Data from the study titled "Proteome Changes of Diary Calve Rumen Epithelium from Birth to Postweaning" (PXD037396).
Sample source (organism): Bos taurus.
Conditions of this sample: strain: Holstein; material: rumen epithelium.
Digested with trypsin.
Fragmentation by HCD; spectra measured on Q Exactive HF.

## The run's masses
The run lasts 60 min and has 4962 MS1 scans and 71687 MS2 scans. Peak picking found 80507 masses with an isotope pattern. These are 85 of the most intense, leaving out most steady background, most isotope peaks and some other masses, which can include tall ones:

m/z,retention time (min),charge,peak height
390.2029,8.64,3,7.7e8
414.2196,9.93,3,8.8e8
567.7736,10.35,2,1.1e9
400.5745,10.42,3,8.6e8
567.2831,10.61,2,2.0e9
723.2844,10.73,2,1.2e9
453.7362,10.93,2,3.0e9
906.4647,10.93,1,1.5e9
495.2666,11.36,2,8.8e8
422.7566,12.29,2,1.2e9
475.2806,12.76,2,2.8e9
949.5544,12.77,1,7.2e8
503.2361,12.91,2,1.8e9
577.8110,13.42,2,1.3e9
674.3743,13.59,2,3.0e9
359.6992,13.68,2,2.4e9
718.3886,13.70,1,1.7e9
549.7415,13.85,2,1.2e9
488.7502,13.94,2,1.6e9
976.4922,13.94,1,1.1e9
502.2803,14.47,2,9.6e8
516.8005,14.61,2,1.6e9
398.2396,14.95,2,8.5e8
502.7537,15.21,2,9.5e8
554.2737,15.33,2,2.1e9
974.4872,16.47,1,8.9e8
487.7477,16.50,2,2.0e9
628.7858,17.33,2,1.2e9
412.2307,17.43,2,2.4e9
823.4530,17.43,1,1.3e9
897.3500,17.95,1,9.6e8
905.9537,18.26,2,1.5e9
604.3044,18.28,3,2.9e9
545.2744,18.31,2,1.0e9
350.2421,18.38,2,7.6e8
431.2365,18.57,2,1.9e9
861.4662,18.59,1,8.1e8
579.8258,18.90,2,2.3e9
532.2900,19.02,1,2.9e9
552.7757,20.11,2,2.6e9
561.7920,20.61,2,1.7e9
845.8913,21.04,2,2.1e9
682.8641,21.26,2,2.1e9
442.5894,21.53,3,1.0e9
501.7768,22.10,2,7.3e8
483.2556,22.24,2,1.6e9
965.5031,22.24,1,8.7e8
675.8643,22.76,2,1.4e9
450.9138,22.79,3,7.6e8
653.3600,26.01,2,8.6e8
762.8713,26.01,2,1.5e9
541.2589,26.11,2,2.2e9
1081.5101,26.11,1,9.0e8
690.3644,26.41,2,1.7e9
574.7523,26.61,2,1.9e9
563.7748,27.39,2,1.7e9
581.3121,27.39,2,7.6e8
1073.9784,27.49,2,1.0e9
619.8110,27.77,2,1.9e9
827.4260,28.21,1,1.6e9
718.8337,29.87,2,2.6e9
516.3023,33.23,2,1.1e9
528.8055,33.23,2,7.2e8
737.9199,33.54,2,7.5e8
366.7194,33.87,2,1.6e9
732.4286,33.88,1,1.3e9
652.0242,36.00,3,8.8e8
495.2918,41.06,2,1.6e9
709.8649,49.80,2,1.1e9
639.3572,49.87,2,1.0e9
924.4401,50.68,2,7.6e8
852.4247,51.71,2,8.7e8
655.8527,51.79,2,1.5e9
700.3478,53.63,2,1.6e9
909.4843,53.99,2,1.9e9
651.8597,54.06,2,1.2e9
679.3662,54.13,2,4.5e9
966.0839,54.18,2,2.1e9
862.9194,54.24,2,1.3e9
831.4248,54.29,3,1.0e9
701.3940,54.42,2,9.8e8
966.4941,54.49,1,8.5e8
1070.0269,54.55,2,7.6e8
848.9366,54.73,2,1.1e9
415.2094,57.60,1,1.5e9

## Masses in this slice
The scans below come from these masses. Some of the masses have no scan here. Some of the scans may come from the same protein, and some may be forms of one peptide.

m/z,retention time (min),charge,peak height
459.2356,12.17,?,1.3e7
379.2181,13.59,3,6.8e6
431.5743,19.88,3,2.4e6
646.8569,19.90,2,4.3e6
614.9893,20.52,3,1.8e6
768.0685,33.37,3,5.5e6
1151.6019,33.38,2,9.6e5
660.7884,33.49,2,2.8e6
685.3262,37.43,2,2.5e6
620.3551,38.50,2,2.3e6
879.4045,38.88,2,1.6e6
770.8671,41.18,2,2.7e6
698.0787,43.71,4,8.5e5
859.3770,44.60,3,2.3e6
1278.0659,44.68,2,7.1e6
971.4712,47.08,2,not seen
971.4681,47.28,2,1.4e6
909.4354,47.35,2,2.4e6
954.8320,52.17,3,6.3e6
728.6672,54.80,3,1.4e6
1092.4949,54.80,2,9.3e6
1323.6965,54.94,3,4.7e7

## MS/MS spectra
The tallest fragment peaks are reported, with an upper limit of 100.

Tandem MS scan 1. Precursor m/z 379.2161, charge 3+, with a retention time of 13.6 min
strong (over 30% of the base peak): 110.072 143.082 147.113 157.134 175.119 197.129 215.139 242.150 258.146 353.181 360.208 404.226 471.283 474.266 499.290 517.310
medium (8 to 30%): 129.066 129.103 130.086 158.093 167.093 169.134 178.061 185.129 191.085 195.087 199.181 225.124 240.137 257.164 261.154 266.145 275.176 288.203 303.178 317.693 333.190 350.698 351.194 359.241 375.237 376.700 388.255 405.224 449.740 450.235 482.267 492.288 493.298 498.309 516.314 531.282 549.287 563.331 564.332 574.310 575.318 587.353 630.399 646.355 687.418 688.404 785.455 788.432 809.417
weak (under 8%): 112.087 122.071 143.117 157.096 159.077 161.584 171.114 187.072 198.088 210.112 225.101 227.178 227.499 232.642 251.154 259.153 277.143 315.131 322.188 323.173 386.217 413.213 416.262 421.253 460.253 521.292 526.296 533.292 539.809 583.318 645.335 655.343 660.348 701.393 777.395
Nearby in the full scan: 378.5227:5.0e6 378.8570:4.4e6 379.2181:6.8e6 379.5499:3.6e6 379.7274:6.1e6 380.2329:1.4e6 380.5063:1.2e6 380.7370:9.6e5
Assigned peaks: y1 175.119; y2 288.203; y3 359.241; y4 474.266; y5 587.353; y6 688.404; y7 785.455; y8++ 471.283; y9++ 539.809; y9+++ 360.208; b2 195.087; b3 351.194; b5 549.287; b7 777.395; y1-NH3 158.093; b5-H2O 531.282; b5-H2O++ 266.145; b6-NH3 645.335; b6-NH3++ 323.173; a2 167.093; a5 521.292; immonium H 110.072; immonium R-NH3 112.087
Candidate: GHRPTLDALR
ID confidence: secure
Source protein: Spectrin beta chain (SPTBN2, A0AAA9TLS4)

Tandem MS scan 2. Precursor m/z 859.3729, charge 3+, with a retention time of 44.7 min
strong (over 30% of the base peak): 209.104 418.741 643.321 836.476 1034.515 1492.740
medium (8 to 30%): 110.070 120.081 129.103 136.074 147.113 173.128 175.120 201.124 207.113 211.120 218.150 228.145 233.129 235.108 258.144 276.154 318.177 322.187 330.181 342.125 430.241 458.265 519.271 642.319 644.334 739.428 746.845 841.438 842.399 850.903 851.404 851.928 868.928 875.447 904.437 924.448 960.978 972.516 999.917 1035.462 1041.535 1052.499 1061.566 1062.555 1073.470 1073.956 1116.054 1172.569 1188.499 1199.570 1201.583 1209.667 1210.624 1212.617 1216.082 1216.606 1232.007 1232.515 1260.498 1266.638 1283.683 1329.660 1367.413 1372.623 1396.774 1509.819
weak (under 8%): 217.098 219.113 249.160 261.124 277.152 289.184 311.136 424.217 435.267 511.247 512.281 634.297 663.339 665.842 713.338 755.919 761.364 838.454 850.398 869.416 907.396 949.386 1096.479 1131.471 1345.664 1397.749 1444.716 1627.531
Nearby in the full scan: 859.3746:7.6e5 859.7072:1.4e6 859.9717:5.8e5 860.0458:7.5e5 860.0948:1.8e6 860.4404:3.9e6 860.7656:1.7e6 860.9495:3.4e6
Assigned peaks: y1 175.120; y7 739.428; y8 836.476; y8++ 418.741; y11 1209.667; y17++ 999.917; y18++ 1073.470; y20++ 1188.499; y21++ 1232.007; b2 201.124; b11 1367.413; b13 1627.531; a2 173.128; immonium H 110.070; immonium F 120.081; immonium Y 136.074; y21++ iso1 1232.515
Candidate: ISDDFGEC[Carbamidomethyl]C[Carbamidomethyl]C[Carbamidomethyl]TPYLPGGLHSLR, carrying a sodium ion in place of a proton (+21.982 Da) at an undetermined site
ID confidence: uncertain
Source protein: Cornifelin (CNFN, A0A452DJA0), if the peptide is right

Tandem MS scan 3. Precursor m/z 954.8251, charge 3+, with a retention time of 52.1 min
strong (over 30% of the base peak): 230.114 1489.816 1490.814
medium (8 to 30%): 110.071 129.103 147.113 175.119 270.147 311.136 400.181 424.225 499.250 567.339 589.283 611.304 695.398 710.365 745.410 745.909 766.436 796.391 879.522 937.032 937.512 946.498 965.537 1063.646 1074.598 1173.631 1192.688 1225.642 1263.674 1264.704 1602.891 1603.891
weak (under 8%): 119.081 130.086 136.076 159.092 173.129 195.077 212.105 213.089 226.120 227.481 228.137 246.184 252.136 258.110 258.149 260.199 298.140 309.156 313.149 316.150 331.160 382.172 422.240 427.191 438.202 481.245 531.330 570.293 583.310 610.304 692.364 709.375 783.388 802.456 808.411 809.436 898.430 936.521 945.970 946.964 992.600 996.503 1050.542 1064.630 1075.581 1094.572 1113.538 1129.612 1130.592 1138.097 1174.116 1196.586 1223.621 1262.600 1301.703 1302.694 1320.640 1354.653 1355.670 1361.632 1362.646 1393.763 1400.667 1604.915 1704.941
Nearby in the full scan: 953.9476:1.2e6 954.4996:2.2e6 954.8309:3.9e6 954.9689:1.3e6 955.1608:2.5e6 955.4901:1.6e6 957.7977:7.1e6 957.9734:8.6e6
Assigned peaks: no assignments
Candidate: none found

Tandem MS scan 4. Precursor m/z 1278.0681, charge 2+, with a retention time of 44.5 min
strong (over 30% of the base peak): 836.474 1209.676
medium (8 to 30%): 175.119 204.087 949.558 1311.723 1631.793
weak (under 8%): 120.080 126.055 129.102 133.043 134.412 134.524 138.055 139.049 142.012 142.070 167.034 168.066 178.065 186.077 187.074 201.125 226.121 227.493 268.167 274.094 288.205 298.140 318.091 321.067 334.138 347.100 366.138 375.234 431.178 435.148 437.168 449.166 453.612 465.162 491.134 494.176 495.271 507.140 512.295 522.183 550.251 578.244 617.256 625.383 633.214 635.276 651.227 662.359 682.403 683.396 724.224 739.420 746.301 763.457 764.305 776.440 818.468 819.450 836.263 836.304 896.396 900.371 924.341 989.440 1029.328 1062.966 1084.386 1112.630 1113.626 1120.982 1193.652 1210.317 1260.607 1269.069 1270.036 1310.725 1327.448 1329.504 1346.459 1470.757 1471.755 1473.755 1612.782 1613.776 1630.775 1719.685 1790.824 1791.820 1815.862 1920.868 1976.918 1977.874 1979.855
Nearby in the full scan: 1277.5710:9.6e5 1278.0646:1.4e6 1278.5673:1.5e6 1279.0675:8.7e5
Assigned peaks: y1 175.119; y2 288.205; y3 375.234; y4 512.295; y5 625.383; y6 682.403; y7 739.420; y8 836.474; y9 949.558; y10 1112.630; y11 1209.676; y12 1310.725; y13 1470.757; y14 1630.775; y15 1790.824; b2 201.125; b4 431.178; b5 578.244; b6 635.276; b7 764.305; b8 924.341; b9 1084.386; y4-NH3 495.271; y8-H2O 818.468; y8-NH3 819.450; y14-H2O 1612.782; y14-NH3 1613.776; b3-H2O 298.140; b6-H2O 617.256; b7-H2O 746.301; b11-H2O 1327.448; a5 550.251; precursor-NH3++ 1269.069; internal LPG 268.167; internal SDD 318.091; internal C[Carbamidomethyl]C[Carbamidomethyl] 321.067; internal FGE 334.138; internal GEC[Carbamidomethyl] 347.100; internal DFGE 449.166; internal SDDF 465.162; immonium F 120.080; immonium C(cam) 133.043; y10 iso1 1113.626; y12 iso1 1311.723; y13 iso1 1471.755; y14 iso1 1631.793; y15 iso1 1791.820
Candidate: ISDDFGEC[Carbamidomethyl]C[Carbamidomethyl]C[Carbamidomethyl]TPYLPGGLHSLR with an M+1 precursor
ID confidence: secure
Source protein: Cornifelin (CNFN, A0A452DJA0)

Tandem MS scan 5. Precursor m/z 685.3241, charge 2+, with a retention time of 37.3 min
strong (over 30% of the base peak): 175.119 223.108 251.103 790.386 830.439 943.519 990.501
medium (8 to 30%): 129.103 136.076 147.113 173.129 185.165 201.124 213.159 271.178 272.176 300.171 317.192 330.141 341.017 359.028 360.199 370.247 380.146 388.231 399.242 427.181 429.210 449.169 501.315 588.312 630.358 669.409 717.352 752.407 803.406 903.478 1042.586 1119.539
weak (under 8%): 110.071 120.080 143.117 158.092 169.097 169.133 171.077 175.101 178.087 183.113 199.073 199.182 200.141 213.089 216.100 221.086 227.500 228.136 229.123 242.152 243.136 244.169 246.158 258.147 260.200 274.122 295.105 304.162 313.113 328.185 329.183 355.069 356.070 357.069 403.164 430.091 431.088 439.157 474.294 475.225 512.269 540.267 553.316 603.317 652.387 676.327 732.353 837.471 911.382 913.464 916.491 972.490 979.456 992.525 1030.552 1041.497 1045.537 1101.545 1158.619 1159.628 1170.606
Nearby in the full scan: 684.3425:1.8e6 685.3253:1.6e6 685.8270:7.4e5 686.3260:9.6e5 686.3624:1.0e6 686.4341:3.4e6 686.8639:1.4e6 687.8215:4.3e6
Assigned peaks: y1 175.119; y2 246.158; y3 317.192; y4 388.231; y5 501.315; y6 630.358; y7 790.386; y8 903.478; y9 990.501; y10 1119.539; b2 251.103; b3 380.146; y1-NH3 158.092; y3-NH3 300.171; y9-H2O 972.490; y10-H2O 1101.545; b4-H2O 449.169; a2 223.108; precursor-H2O++ 676.327; internal SL-CO 173.129; internal SL-H2O 183.113; internal SL 201.124; internal EL 243.136; internal LC[Carbamidomethyl] 274.122; internal LC[Carbamidomethyl]E 403.164; immonium Y 136.076
Candidate: SYESLC[Carbamidomethyl]ELAAAR
ID confidence: secure
Source protein: Spectrin beta chain (SPTBN2, A0AAA9TLS4)

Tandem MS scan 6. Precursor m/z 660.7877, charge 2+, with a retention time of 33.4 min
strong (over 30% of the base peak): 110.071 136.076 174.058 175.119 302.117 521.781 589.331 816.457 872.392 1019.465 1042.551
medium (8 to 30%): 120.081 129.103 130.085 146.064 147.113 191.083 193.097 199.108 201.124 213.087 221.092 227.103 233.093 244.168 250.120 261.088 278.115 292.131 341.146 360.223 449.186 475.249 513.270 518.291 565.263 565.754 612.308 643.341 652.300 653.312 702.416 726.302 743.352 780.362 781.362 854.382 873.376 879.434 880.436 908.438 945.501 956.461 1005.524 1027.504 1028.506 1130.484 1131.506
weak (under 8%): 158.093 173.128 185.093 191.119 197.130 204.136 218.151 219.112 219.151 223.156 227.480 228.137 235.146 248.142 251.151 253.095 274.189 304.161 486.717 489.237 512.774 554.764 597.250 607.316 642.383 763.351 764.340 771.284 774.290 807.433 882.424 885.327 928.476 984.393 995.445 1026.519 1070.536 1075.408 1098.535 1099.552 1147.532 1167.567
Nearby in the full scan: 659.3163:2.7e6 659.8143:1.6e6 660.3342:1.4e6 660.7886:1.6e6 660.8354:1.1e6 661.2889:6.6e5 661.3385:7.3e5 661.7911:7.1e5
Assigned peaks: y1 147.113; y3 360.223; y4 475.249; y5 612.308; y6 743.352; y7 872.392; y8 1019.465; y9 1147.532; b1 174.058; b2 302.117; b3 449.186; b8 1075.408; y1-H2O 129.103; y1-NH3 130.085; y7-H2O 854.382; y9-NH3 1130.484; y9-H2O++ 565.263; y9-NH3++ 565.754; a1 146.064; immonium H 110.071; immonium F 120.081
Candidate: [Acetyl]-MQFEMHDNVK
ID confidence: secure
Source protein: Cornifelin (CNFN, A0A452DJA0)
Probably co-isolated: YNPENLATLER (2+, m/z 660.33): y1 175.119; b2 278.115; y2 304.161; y4 518.291; y5 589.331; y6 702.416; y7 816.457; y8 945.501; y9 1042.551

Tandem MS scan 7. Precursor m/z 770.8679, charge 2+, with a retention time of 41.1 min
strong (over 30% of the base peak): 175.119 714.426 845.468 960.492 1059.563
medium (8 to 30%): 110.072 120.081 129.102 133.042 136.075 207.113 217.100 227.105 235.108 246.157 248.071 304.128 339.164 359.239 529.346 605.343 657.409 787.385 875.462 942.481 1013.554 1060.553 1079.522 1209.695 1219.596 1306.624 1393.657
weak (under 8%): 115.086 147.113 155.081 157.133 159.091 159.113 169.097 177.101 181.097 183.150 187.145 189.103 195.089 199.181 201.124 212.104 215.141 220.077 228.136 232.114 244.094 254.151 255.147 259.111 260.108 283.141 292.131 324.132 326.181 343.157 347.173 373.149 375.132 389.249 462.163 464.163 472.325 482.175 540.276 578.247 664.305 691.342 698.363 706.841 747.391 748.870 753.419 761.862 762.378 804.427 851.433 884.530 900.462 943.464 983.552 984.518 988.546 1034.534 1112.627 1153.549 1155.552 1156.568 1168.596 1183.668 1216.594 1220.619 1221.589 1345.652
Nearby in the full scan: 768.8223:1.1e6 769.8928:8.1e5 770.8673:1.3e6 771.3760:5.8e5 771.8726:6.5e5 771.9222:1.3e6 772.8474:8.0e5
Assigned peaks: y1 175.119; y2 246.157; y3 359.239; y4 472.325; y5 529.346; y6 657.409; y7 714.426; y8 845.468; y9 960.492; y10 1059.563; y11 1219.596; y12 1306.624; y13 1393.657; b2 235.108; b4 482.175; y9-H2O 942.481; y9-NH3 943.464; b2-H2O 217.100; b3-H2O 304.128; b4-H2O 464.163; a2 207.113; precursor-H2O++ 761.862; internal SC[Carbamidomethyl]-CO 220.077; internal C[Carbamidomethyl]V-CO 232.114; internal SC[Carbamidomethyl] 248.071; internal C[Carbamidomethyl]V 260.108; internal C[Carbamidomethyl]VD 375.132; internal SC[Carbamidomethyl]VD 462.163; immonium F 120.081; immonium C(cam) 133.042
Candidate: FSSC[Carbamidomethyl]VDMGQGLLAR
ID confidence: secure
Source protein: Spectrin beta chain (SPTBN2, A0AAA9TLS4)

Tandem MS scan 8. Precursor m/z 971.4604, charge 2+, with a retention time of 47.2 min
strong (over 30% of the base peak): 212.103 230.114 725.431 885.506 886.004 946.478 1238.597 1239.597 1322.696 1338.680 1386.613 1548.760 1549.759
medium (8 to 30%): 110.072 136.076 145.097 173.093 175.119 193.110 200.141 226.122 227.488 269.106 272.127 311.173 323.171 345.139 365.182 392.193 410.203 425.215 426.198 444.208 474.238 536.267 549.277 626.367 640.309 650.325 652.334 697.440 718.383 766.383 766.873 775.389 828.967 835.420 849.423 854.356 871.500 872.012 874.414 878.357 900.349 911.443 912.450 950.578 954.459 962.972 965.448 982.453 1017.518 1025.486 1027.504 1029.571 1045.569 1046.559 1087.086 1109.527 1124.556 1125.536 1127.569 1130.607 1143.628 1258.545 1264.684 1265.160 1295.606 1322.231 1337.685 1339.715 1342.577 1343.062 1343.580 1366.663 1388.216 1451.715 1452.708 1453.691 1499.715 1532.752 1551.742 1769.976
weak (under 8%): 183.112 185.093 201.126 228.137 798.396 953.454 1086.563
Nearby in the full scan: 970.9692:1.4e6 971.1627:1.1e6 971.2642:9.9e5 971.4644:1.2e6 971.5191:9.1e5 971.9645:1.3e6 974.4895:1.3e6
Assigned peaks: y1 175.119; y4 549.277; y5 650.325; y7 911.443; y8 1025.486; y9 1124.556; y10 1238.597; y11 1337.685; y12 1452.708; y13 1549.759; y13++ 775.389; b2 173.093; b3 230.114; y13-H2O++ 766.383; y13-NH3++ 766.873; b3-H2O 212.103; a2 145.097; internal PN[Deamidated]VN 426.198; immonium Y 136.076; y11 iso1 1338.680
Candidate: TAGYPN[Deamidated]VNVNNFTTSWR
ID confidence: probable
Also possible: TAGYPNVN[Deamidated]VNNFTTSWR (outside chance)
The peaks do not settle the modification site.
Source protein: Spectrin beta chain (SPTBN2, A0AAA9TLS4)

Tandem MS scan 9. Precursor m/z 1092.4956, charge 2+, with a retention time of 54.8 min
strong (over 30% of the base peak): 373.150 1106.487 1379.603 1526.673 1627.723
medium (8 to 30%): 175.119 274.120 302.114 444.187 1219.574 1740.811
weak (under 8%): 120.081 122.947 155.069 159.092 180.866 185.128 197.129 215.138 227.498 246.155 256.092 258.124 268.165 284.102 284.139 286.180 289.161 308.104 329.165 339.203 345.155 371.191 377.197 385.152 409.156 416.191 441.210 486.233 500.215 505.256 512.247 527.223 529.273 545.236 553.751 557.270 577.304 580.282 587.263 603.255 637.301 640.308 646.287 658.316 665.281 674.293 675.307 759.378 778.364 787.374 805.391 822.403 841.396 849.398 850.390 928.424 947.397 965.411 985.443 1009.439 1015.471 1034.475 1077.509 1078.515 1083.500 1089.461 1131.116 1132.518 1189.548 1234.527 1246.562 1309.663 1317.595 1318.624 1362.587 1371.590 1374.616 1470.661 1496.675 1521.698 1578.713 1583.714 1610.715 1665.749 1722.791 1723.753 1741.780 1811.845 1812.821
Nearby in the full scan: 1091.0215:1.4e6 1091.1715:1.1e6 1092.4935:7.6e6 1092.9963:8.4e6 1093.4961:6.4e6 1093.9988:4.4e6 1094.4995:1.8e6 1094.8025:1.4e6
Assigned peaks: y1 175.119; y2 246.155; y3 377.197; y4 505.256; y5 665.281; y6 778.364; y7 849.398; y8 1009.439; y9 1106.487; y9++ 553.751; y10 1219.574; y11 1379.603; y12 1526.673; y13 1627.723; y14 1740.811; y15 1811.845; b2 302.114; b3 373.150; b4 444.187; b5 557.270; b6 658.316; b7 805.391; b8 965.411; b9 1078.515; y9-NH3 1089.461; y9-NH3++ 545.236; y11-NH3 1362.587; y13-NH3 1610.715; y14-H2O 1722.791; b2-H2O 284.102; b6-H2O 640.308; b7-H2O 787.374; b8-H2O 947.397; a2 274.120; a3 345.155; a4 416.191; a5 529.273; precursor-H2O++ 1083.500; internal AL 185.128; internal LT-H2O 197.129; internal LT 215.138; internal WA 258.124; internal FC[Carbamidomethyl] 308.104; internal TFC[Carbamidomethyl] 409.156; immonium F 120.081; immonium W 159.092
Candidate: DWAALTFC[Carbamidomethyl]LPC[Carbamidomethyl]ALC[Carbamidomethyl]QMAR
ID confidence: secure
Source protein: Cornifelin (CNFN, A0A452DJA0)

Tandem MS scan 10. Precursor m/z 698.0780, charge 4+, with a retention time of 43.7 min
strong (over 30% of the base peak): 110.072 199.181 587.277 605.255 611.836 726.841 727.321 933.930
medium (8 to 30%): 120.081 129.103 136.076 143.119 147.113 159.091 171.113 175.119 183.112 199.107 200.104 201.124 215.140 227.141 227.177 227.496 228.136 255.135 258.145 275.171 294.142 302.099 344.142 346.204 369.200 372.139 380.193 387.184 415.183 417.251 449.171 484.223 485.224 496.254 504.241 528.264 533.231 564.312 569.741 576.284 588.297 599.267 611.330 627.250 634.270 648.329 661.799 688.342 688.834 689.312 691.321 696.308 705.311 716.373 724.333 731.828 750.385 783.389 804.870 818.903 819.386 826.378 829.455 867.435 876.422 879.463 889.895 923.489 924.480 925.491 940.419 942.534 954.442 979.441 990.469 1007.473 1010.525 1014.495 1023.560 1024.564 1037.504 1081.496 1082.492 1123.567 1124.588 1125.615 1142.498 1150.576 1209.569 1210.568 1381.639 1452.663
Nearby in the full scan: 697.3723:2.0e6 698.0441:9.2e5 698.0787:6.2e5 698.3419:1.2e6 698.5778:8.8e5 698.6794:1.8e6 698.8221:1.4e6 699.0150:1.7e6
Assigned peaks: y1 175.119; y3 369.200; y4 484.223; y6 727.321; y7 826.378; y8 954.442; y9 1082.492; b7++ 449.171; b9++ 569.741; b10++ 605.255; b11++ 661.799; b12++ 705.311; b14++ 804.870; b18+++ 688.342; y9-NH3++ 533.231; b12-H2O++ 696.308; b13-H2O++ 731.828; immonium H 110.072; immonium F 120.081
Candidate: HC[Carbamidomethyl]AFEHDIQALSAQVQQVQDDGHR
ID confidence: secure
Source protein: Spectrin beta chain (SPTBN2, A0AAA9TLS4)

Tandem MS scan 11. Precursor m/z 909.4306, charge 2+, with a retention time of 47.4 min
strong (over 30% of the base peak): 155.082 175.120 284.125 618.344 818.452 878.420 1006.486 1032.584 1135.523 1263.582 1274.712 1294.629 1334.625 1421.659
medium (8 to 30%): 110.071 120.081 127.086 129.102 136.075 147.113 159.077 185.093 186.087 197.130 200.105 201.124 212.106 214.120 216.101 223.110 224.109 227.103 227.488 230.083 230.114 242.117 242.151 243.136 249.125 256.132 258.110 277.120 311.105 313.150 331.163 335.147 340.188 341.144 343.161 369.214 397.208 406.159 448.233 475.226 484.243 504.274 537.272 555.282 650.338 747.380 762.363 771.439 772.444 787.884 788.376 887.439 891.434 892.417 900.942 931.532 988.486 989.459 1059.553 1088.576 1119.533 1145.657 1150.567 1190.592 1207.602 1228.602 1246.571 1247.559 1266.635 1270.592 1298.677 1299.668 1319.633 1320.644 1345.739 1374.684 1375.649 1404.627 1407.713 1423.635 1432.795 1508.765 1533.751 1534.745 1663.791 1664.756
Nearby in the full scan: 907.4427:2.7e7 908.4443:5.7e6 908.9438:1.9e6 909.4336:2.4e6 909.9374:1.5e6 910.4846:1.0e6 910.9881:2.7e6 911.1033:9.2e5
Assigned peaks: y1 175.120; y2 335.147; y3 448.233; y5 618.344; y6 747.380; y7 878.420; y8 1006.486; y9 1135.523; y10 1263.582; y11 1334.625; y12 1421.659; y13 1534.745; y14 1663.791; b2 155.082; b3 284.125; b4 397.208; b5 484.243; b6 555.282; y8-H2O 988.486; y8-NH3 989.459; y10-NH3 1246.571; y12-NH3 1404.627; b6-H2O 537.272; a2 127.086; a3 256.132; a4 369.214; internal PEL 340.188
Candidate: GPELSAQEQMEGLLC[Carbamidomethyl]R
ID confidence: secure
Source protein: Spectrin beta chain (SPTBN2, A0AAA9TLS4)

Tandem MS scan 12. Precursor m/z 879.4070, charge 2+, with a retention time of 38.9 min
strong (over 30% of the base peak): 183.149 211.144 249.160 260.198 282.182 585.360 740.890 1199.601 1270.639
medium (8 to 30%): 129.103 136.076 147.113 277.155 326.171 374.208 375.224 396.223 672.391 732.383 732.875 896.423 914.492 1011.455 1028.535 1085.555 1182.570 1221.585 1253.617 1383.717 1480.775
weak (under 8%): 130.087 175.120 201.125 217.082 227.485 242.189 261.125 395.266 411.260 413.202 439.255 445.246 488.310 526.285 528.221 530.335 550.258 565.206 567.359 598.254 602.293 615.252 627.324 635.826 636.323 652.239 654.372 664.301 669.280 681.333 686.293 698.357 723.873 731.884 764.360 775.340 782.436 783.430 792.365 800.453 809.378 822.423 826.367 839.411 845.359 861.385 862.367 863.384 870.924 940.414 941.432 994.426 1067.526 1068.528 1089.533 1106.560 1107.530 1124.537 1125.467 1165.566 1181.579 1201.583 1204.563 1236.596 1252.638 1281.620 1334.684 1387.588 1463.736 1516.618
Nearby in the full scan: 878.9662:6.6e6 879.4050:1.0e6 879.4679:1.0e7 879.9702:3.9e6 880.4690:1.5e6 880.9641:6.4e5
Assigned peaks: y1 175.120; y9 994.426; y10 1125.467; y12 1387.588; y13 1516.618; b2 242.189; b6 764.360; b10-NH3++ 598.254
Candidate: KLEDFMSTMEANGER
ID confidence: uncertain
Source protein: Spectrin beta chain (SPTBN2, A0AAA9TLS4), if the peptide is right
Probably co-isolated: LYPIANGNNQSPIDIK (2+, m/z 878.97): y1 147.113; y2 260.198; b2 277.155; b3 374.208; y3 375.224; y4 488.310; y5 585.360; y6 672.391; y7 800.453; y8 914.492; y9 1028.535; y11 1199.601; y12 1270.639; y14 1480.775

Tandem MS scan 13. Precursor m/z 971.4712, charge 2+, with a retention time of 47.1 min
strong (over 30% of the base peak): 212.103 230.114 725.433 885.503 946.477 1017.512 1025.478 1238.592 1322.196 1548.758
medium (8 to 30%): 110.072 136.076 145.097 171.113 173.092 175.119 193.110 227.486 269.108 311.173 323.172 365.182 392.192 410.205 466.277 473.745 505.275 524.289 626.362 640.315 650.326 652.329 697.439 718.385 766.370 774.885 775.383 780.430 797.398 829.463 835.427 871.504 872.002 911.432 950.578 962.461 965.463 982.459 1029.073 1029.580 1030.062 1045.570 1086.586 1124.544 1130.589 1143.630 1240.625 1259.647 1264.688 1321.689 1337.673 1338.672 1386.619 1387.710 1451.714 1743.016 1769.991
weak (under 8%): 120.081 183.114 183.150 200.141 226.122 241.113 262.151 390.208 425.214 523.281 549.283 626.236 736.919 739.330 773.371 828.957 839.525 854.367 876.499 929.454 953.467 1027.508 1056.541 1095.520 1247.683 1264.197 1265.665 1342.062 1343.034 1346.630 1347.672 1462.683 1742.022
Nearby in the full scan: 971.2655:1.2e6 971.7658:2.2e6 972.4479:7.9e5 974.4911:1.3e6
Assigned peaks: y1 175.119; y4 549.283; y5 650.326; y6 797.398; y7 911.432; y8 1025.478; y9 1124.544; y10 1238.592; y11 1337.673; y12 1451.714; y13 1548.758; y13++ 774.885; b2 173.092; b3 230.114; y13-NH3++ 766.370; b3-H2O 212.103; a2 145.097; precursor-NH3++ 962.461; internal PNV 311.173; internal PNVN 425.214; immonium F 120.081; immonium Y 136.076; y13++ iso1 775.383; y11 iso1 1338.672
Candidate: TAGYPNVNVNNFTTSWR with an M+1 precursor
ID confidence: secure
Source protein: Spectrin beta chain (SPTBN2, A0AAA9TLS4)

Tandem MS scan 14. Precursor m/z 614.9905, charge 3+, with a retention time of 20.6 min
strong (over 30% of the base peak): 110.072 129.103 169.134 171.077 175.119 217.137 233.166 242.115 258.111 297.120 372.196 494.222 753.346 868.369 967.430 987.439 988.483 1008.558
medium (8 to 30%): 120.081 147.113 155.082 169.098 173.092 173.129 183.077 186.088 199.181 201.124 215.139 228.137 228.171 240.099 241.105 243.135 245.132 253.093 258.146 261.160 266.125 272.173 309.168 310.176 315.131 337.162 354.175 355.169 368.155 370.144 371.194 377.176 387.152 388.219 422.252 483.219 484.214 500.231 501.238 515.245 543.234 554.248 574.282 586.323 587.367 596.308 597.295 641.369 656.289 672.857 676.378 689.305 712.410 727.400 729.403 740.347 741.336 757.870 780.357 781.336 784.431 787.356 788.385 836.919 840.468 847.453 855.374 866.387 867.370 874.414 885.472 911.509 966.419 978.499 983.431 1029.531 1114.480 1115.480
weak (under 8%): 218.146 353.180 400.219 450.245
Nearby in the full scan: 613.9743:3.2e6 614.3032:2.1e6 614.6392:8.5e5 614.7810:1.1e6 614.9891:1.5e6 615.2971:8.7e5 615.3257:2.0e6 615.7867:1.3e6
Assigned peaks: y1 175.119; y6 641.369; y7 712.410; y8 840.468; y9 911.509; y10 1008.558; y14++ 672.857; y15++ 729.403; b3 315.131; b2-H2O 183.077; b3-H2O 297.120; b4-H2O 368.155; a2 173.092; immonium H 110.072
Candidate: EANALAAGHPAQAPAINAR
ID confidence: secure
Source protein: Spectrin beta chain (SPTBN2, A0AAA9TLS4)

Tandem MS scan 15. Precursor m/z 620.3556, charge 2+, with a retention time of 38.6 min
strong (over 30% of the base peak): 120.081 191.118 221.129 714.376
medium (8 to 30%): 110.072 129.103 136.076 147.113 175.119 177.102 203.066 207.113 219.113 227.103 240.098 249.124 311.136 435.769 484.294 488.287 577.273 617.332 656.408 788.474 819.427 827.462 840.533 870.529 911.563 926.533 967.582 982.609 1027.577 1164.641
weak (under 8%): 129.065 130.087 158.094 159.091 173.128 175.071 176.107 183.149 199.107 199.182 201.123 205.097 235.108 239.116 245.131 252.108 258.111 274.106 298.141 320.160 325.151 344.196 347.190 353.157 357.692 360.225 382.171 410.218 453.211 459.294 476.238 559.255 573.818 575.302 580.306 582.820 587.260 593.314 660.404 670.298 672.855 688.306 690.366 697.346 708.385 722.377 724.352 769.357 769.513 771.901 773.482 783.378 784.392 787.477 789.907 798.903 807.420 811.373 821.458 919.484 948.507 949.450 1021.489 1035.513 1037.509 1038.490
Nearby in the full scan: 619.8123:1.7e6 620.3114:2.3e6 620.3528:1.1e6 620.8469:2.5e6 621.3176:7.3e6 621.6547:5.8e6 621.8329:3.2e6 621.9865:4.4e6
Assigned peaks: y1 175.119; y6 656.408; y8 840.533; y9 911.563; y10 982.609; b2 258.111; y1-NH3 158.094; b2-H2O 240.098; b3-H2O 311.136; b4-H2O 382.171; b5-H2O 453.211
Candidate: EQAAALPLALSR
ID confidence: probable
Source protein: Spectrin beta chain (SPTBN2, A0AAA9TLS4)
Probably co-isolated: TFAYTNHTVLPEALER (3+, m/z 621.32): b2 249.124; b3 320.160; y4 488.287; y6 714.376; y7 827.462; y8 926.533; y9 1027.577; y10 1164.641

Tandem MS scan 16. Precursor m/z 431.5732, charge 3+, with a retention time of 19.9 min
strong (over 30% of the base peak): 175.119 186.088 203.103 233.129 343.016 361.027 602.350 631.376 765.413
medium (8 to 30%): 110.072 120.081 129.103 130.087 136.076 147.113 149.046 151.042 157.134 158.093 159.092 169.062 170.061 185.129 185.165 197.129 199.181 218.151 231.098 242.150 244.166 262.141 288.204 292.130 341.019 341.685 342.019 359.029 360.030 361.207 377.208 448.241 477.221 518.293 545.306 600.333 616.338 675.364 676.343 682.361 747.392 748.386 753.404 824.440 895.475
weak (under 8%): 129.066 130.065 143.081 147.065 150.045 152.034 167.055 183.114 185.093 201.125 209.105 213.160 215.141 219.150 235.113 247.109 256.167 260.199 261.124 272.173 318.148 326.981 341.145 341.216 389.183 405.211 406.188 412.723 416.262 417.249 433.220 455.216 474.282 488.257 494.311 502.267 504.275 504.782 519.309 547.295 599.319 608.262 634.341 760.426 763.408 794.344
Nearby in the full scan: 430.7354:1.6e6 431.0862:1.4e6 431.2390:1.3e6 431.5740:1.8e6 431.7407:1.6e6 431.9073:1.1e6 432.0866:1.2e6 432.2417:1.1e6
Assigned peaks: y1 175.119; y3 416.262; y4 545.306; y5 682.361; y5++ 341.685; y6 753.404; y6++ 377.208; y7 824.440; y7++ 412.723; y8 895.475; y8++ 448.241; y9++ 504.782; b2 186.088; b2-NH3 169.062; a2 158.093; immonium H 110.072
Candidate: GQVLAAAHELQR
ID confidence: secure
Source protein: Spectrin beta chain (SPTBN2, A0AAA9TLS4)
Probably co-isolated: TEITELR (2+, m/z 431.24): b2 231.098; y2 288.204; y3 417.249; y4 518.293; y5 631.376; y6 760.426

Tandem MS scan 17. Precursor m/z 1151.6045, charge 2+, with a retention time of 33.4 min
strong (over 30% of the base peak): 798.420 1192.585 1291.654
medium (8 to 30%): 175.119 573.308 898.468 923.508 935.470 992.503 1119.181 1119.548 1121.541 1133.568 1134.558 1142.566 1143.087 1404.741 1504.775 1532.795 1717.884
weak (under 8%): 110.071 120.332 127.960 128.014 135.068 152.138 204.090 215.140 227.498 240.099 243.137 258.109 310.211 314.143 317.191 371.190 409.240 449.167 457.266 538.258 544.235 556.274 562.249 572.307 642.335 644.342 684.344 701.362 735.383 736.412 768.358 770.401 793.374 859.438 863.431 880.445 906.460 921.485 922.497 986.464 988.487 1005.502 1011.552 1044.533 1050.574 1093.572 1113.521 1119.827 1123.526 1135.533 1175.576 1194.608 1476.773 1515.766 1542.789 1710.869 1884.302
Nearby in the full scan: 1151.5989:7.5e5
Assigned peaks: y1 175.119; y3 317.191; y6 573.308; y7 644.342; y8 701.362; y9 798.420; y10 935.470; y11 992.503; y12 1121.541; y13 1192.585; y14 1291.654; y15 1404.741; y16 1532.795; y18 1717.884; y18++ 859.438; y21++ 1044.533; b2 215.140; b4 457.266; b6 642.335; b7 770.401; b8 898.468; b9 1011.552; b14 1504.775; y6-NH3 556.274; y8-NH3 684.344; y13-NH3 1175.576; y16-NH3 1515.766; b3-H2O 310.211; b8-H2O 880.445; b10-NH3 1093.572; a14 1476.773; precursor-NH3++ 1143.087; internal EQ-H2O 240.099; internal EQ 258.109; internal QGQ 314.143; internal LEQ 371.190; immonium H 110.071
Candidate: LTLEQGQQLVAEGHPGAGQAAAR
ID confidence: secure
Source protein: Spectrin beta chain (SPTBN2, A0AAA9TLS4)

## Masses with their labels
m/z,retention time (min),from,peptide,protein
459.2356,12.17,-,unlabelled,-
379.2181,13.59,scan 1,GHRPTLDALR,SPTBN2
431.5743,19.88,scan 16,GQVLAAAHELQR,SPTBN2
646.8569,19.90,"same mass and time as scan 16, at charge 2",GQVLAAAHELQR,SPTBN2
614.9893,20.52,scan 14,EANALAAGHPAQAPAINAR,SPTBN2
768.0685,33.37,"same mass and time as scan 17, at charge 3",LTLEQGQQLVAEGHPGAGQAAAR,SPTBN2
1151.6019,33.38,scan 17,LTLEQGQQLVAEGHPGAGQAAAR,SPTBN2
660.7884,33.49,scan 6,[Acetyl]-MQFEMHDNVK,CNFN
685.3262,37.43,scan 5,SYESLC[Carbamidomethyl]ELAAAR,SPTBN2
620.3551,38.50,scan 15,EQAAALPLALSR,SPTBN2
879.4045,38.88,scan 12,KLEDFMSTMEANGER (only a guess),"SPTBN2, if the peptide is right"
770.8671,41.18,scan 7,FSSC[Carbamidomethyl]VDMGQGLLAR,SPTBN2
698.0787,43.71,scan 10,HC[Carbamidomethyl]AFEHDIQALSAQVQQVQDDGHR,SPTBN2
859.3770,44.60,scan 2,"ISDDFGEC[Carbamidomethyl]C[Carbamidomethyl]C[Carbamidomethyl]TPYLPGGLHSLR plus a sodium ion in place of a proton (+21.982 Da), site not determined (only a guess)","CNFN, if the peptide is right"
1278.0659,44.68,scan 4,ISDDFGEC[Carbamidomethyl]C[Carbamidomethyl]C[Carbamidomethyl]TPYLPGGLHSLR with an M+1 precursor,CNFN
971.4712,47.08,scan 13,TAGYPNVNVNNFTTSWR with an M+1 precursor,SPTBN2
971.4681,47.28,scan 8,TAGYPN[Deamidated]VNVNNFTTSWR (site uncertain),SPTBN2
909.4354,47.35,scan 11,GPELSAQEQMEGLLC[Carbamidomethyl]R,SPTBN2
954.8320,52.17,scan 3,unlabelled,-
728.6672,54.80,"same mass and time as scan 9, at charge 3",DWAALTFC[Carbamidomethyl]LPC[Carbamidomethyl]ALC[Carbamidomethyl]QMAR,CNFN
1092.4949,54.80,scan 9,DWAALTFC[Carbamidomethyl]LPC[Carbamidomethyl]ALC[Carbamidomethyl]QMAR,CNFN
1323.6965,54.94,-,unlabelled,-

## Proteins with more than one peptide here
- Scans 1, 5, 7, 8, 10, 11, 13, 14, 15, 16 and 17: 10 peptides of Spectrin beta chain (SPTBN2, A0AAA9TLS4). These scans cover residues 218-234, 650-661, 727-749, 826-847, 1049-1067, 1822-1833, 1870-1893, 1991-2004 and 2235-2250 of its 2413 residues. Scan 12 may belong here too.
- Scans 4, 6 and 9: 3 peptides of Cornifelin (CNFN, A0A452DJA0). These scans cover residues 1-10, 64-85 and 101-118 of its 124 residues. Scan 2 may belong here too.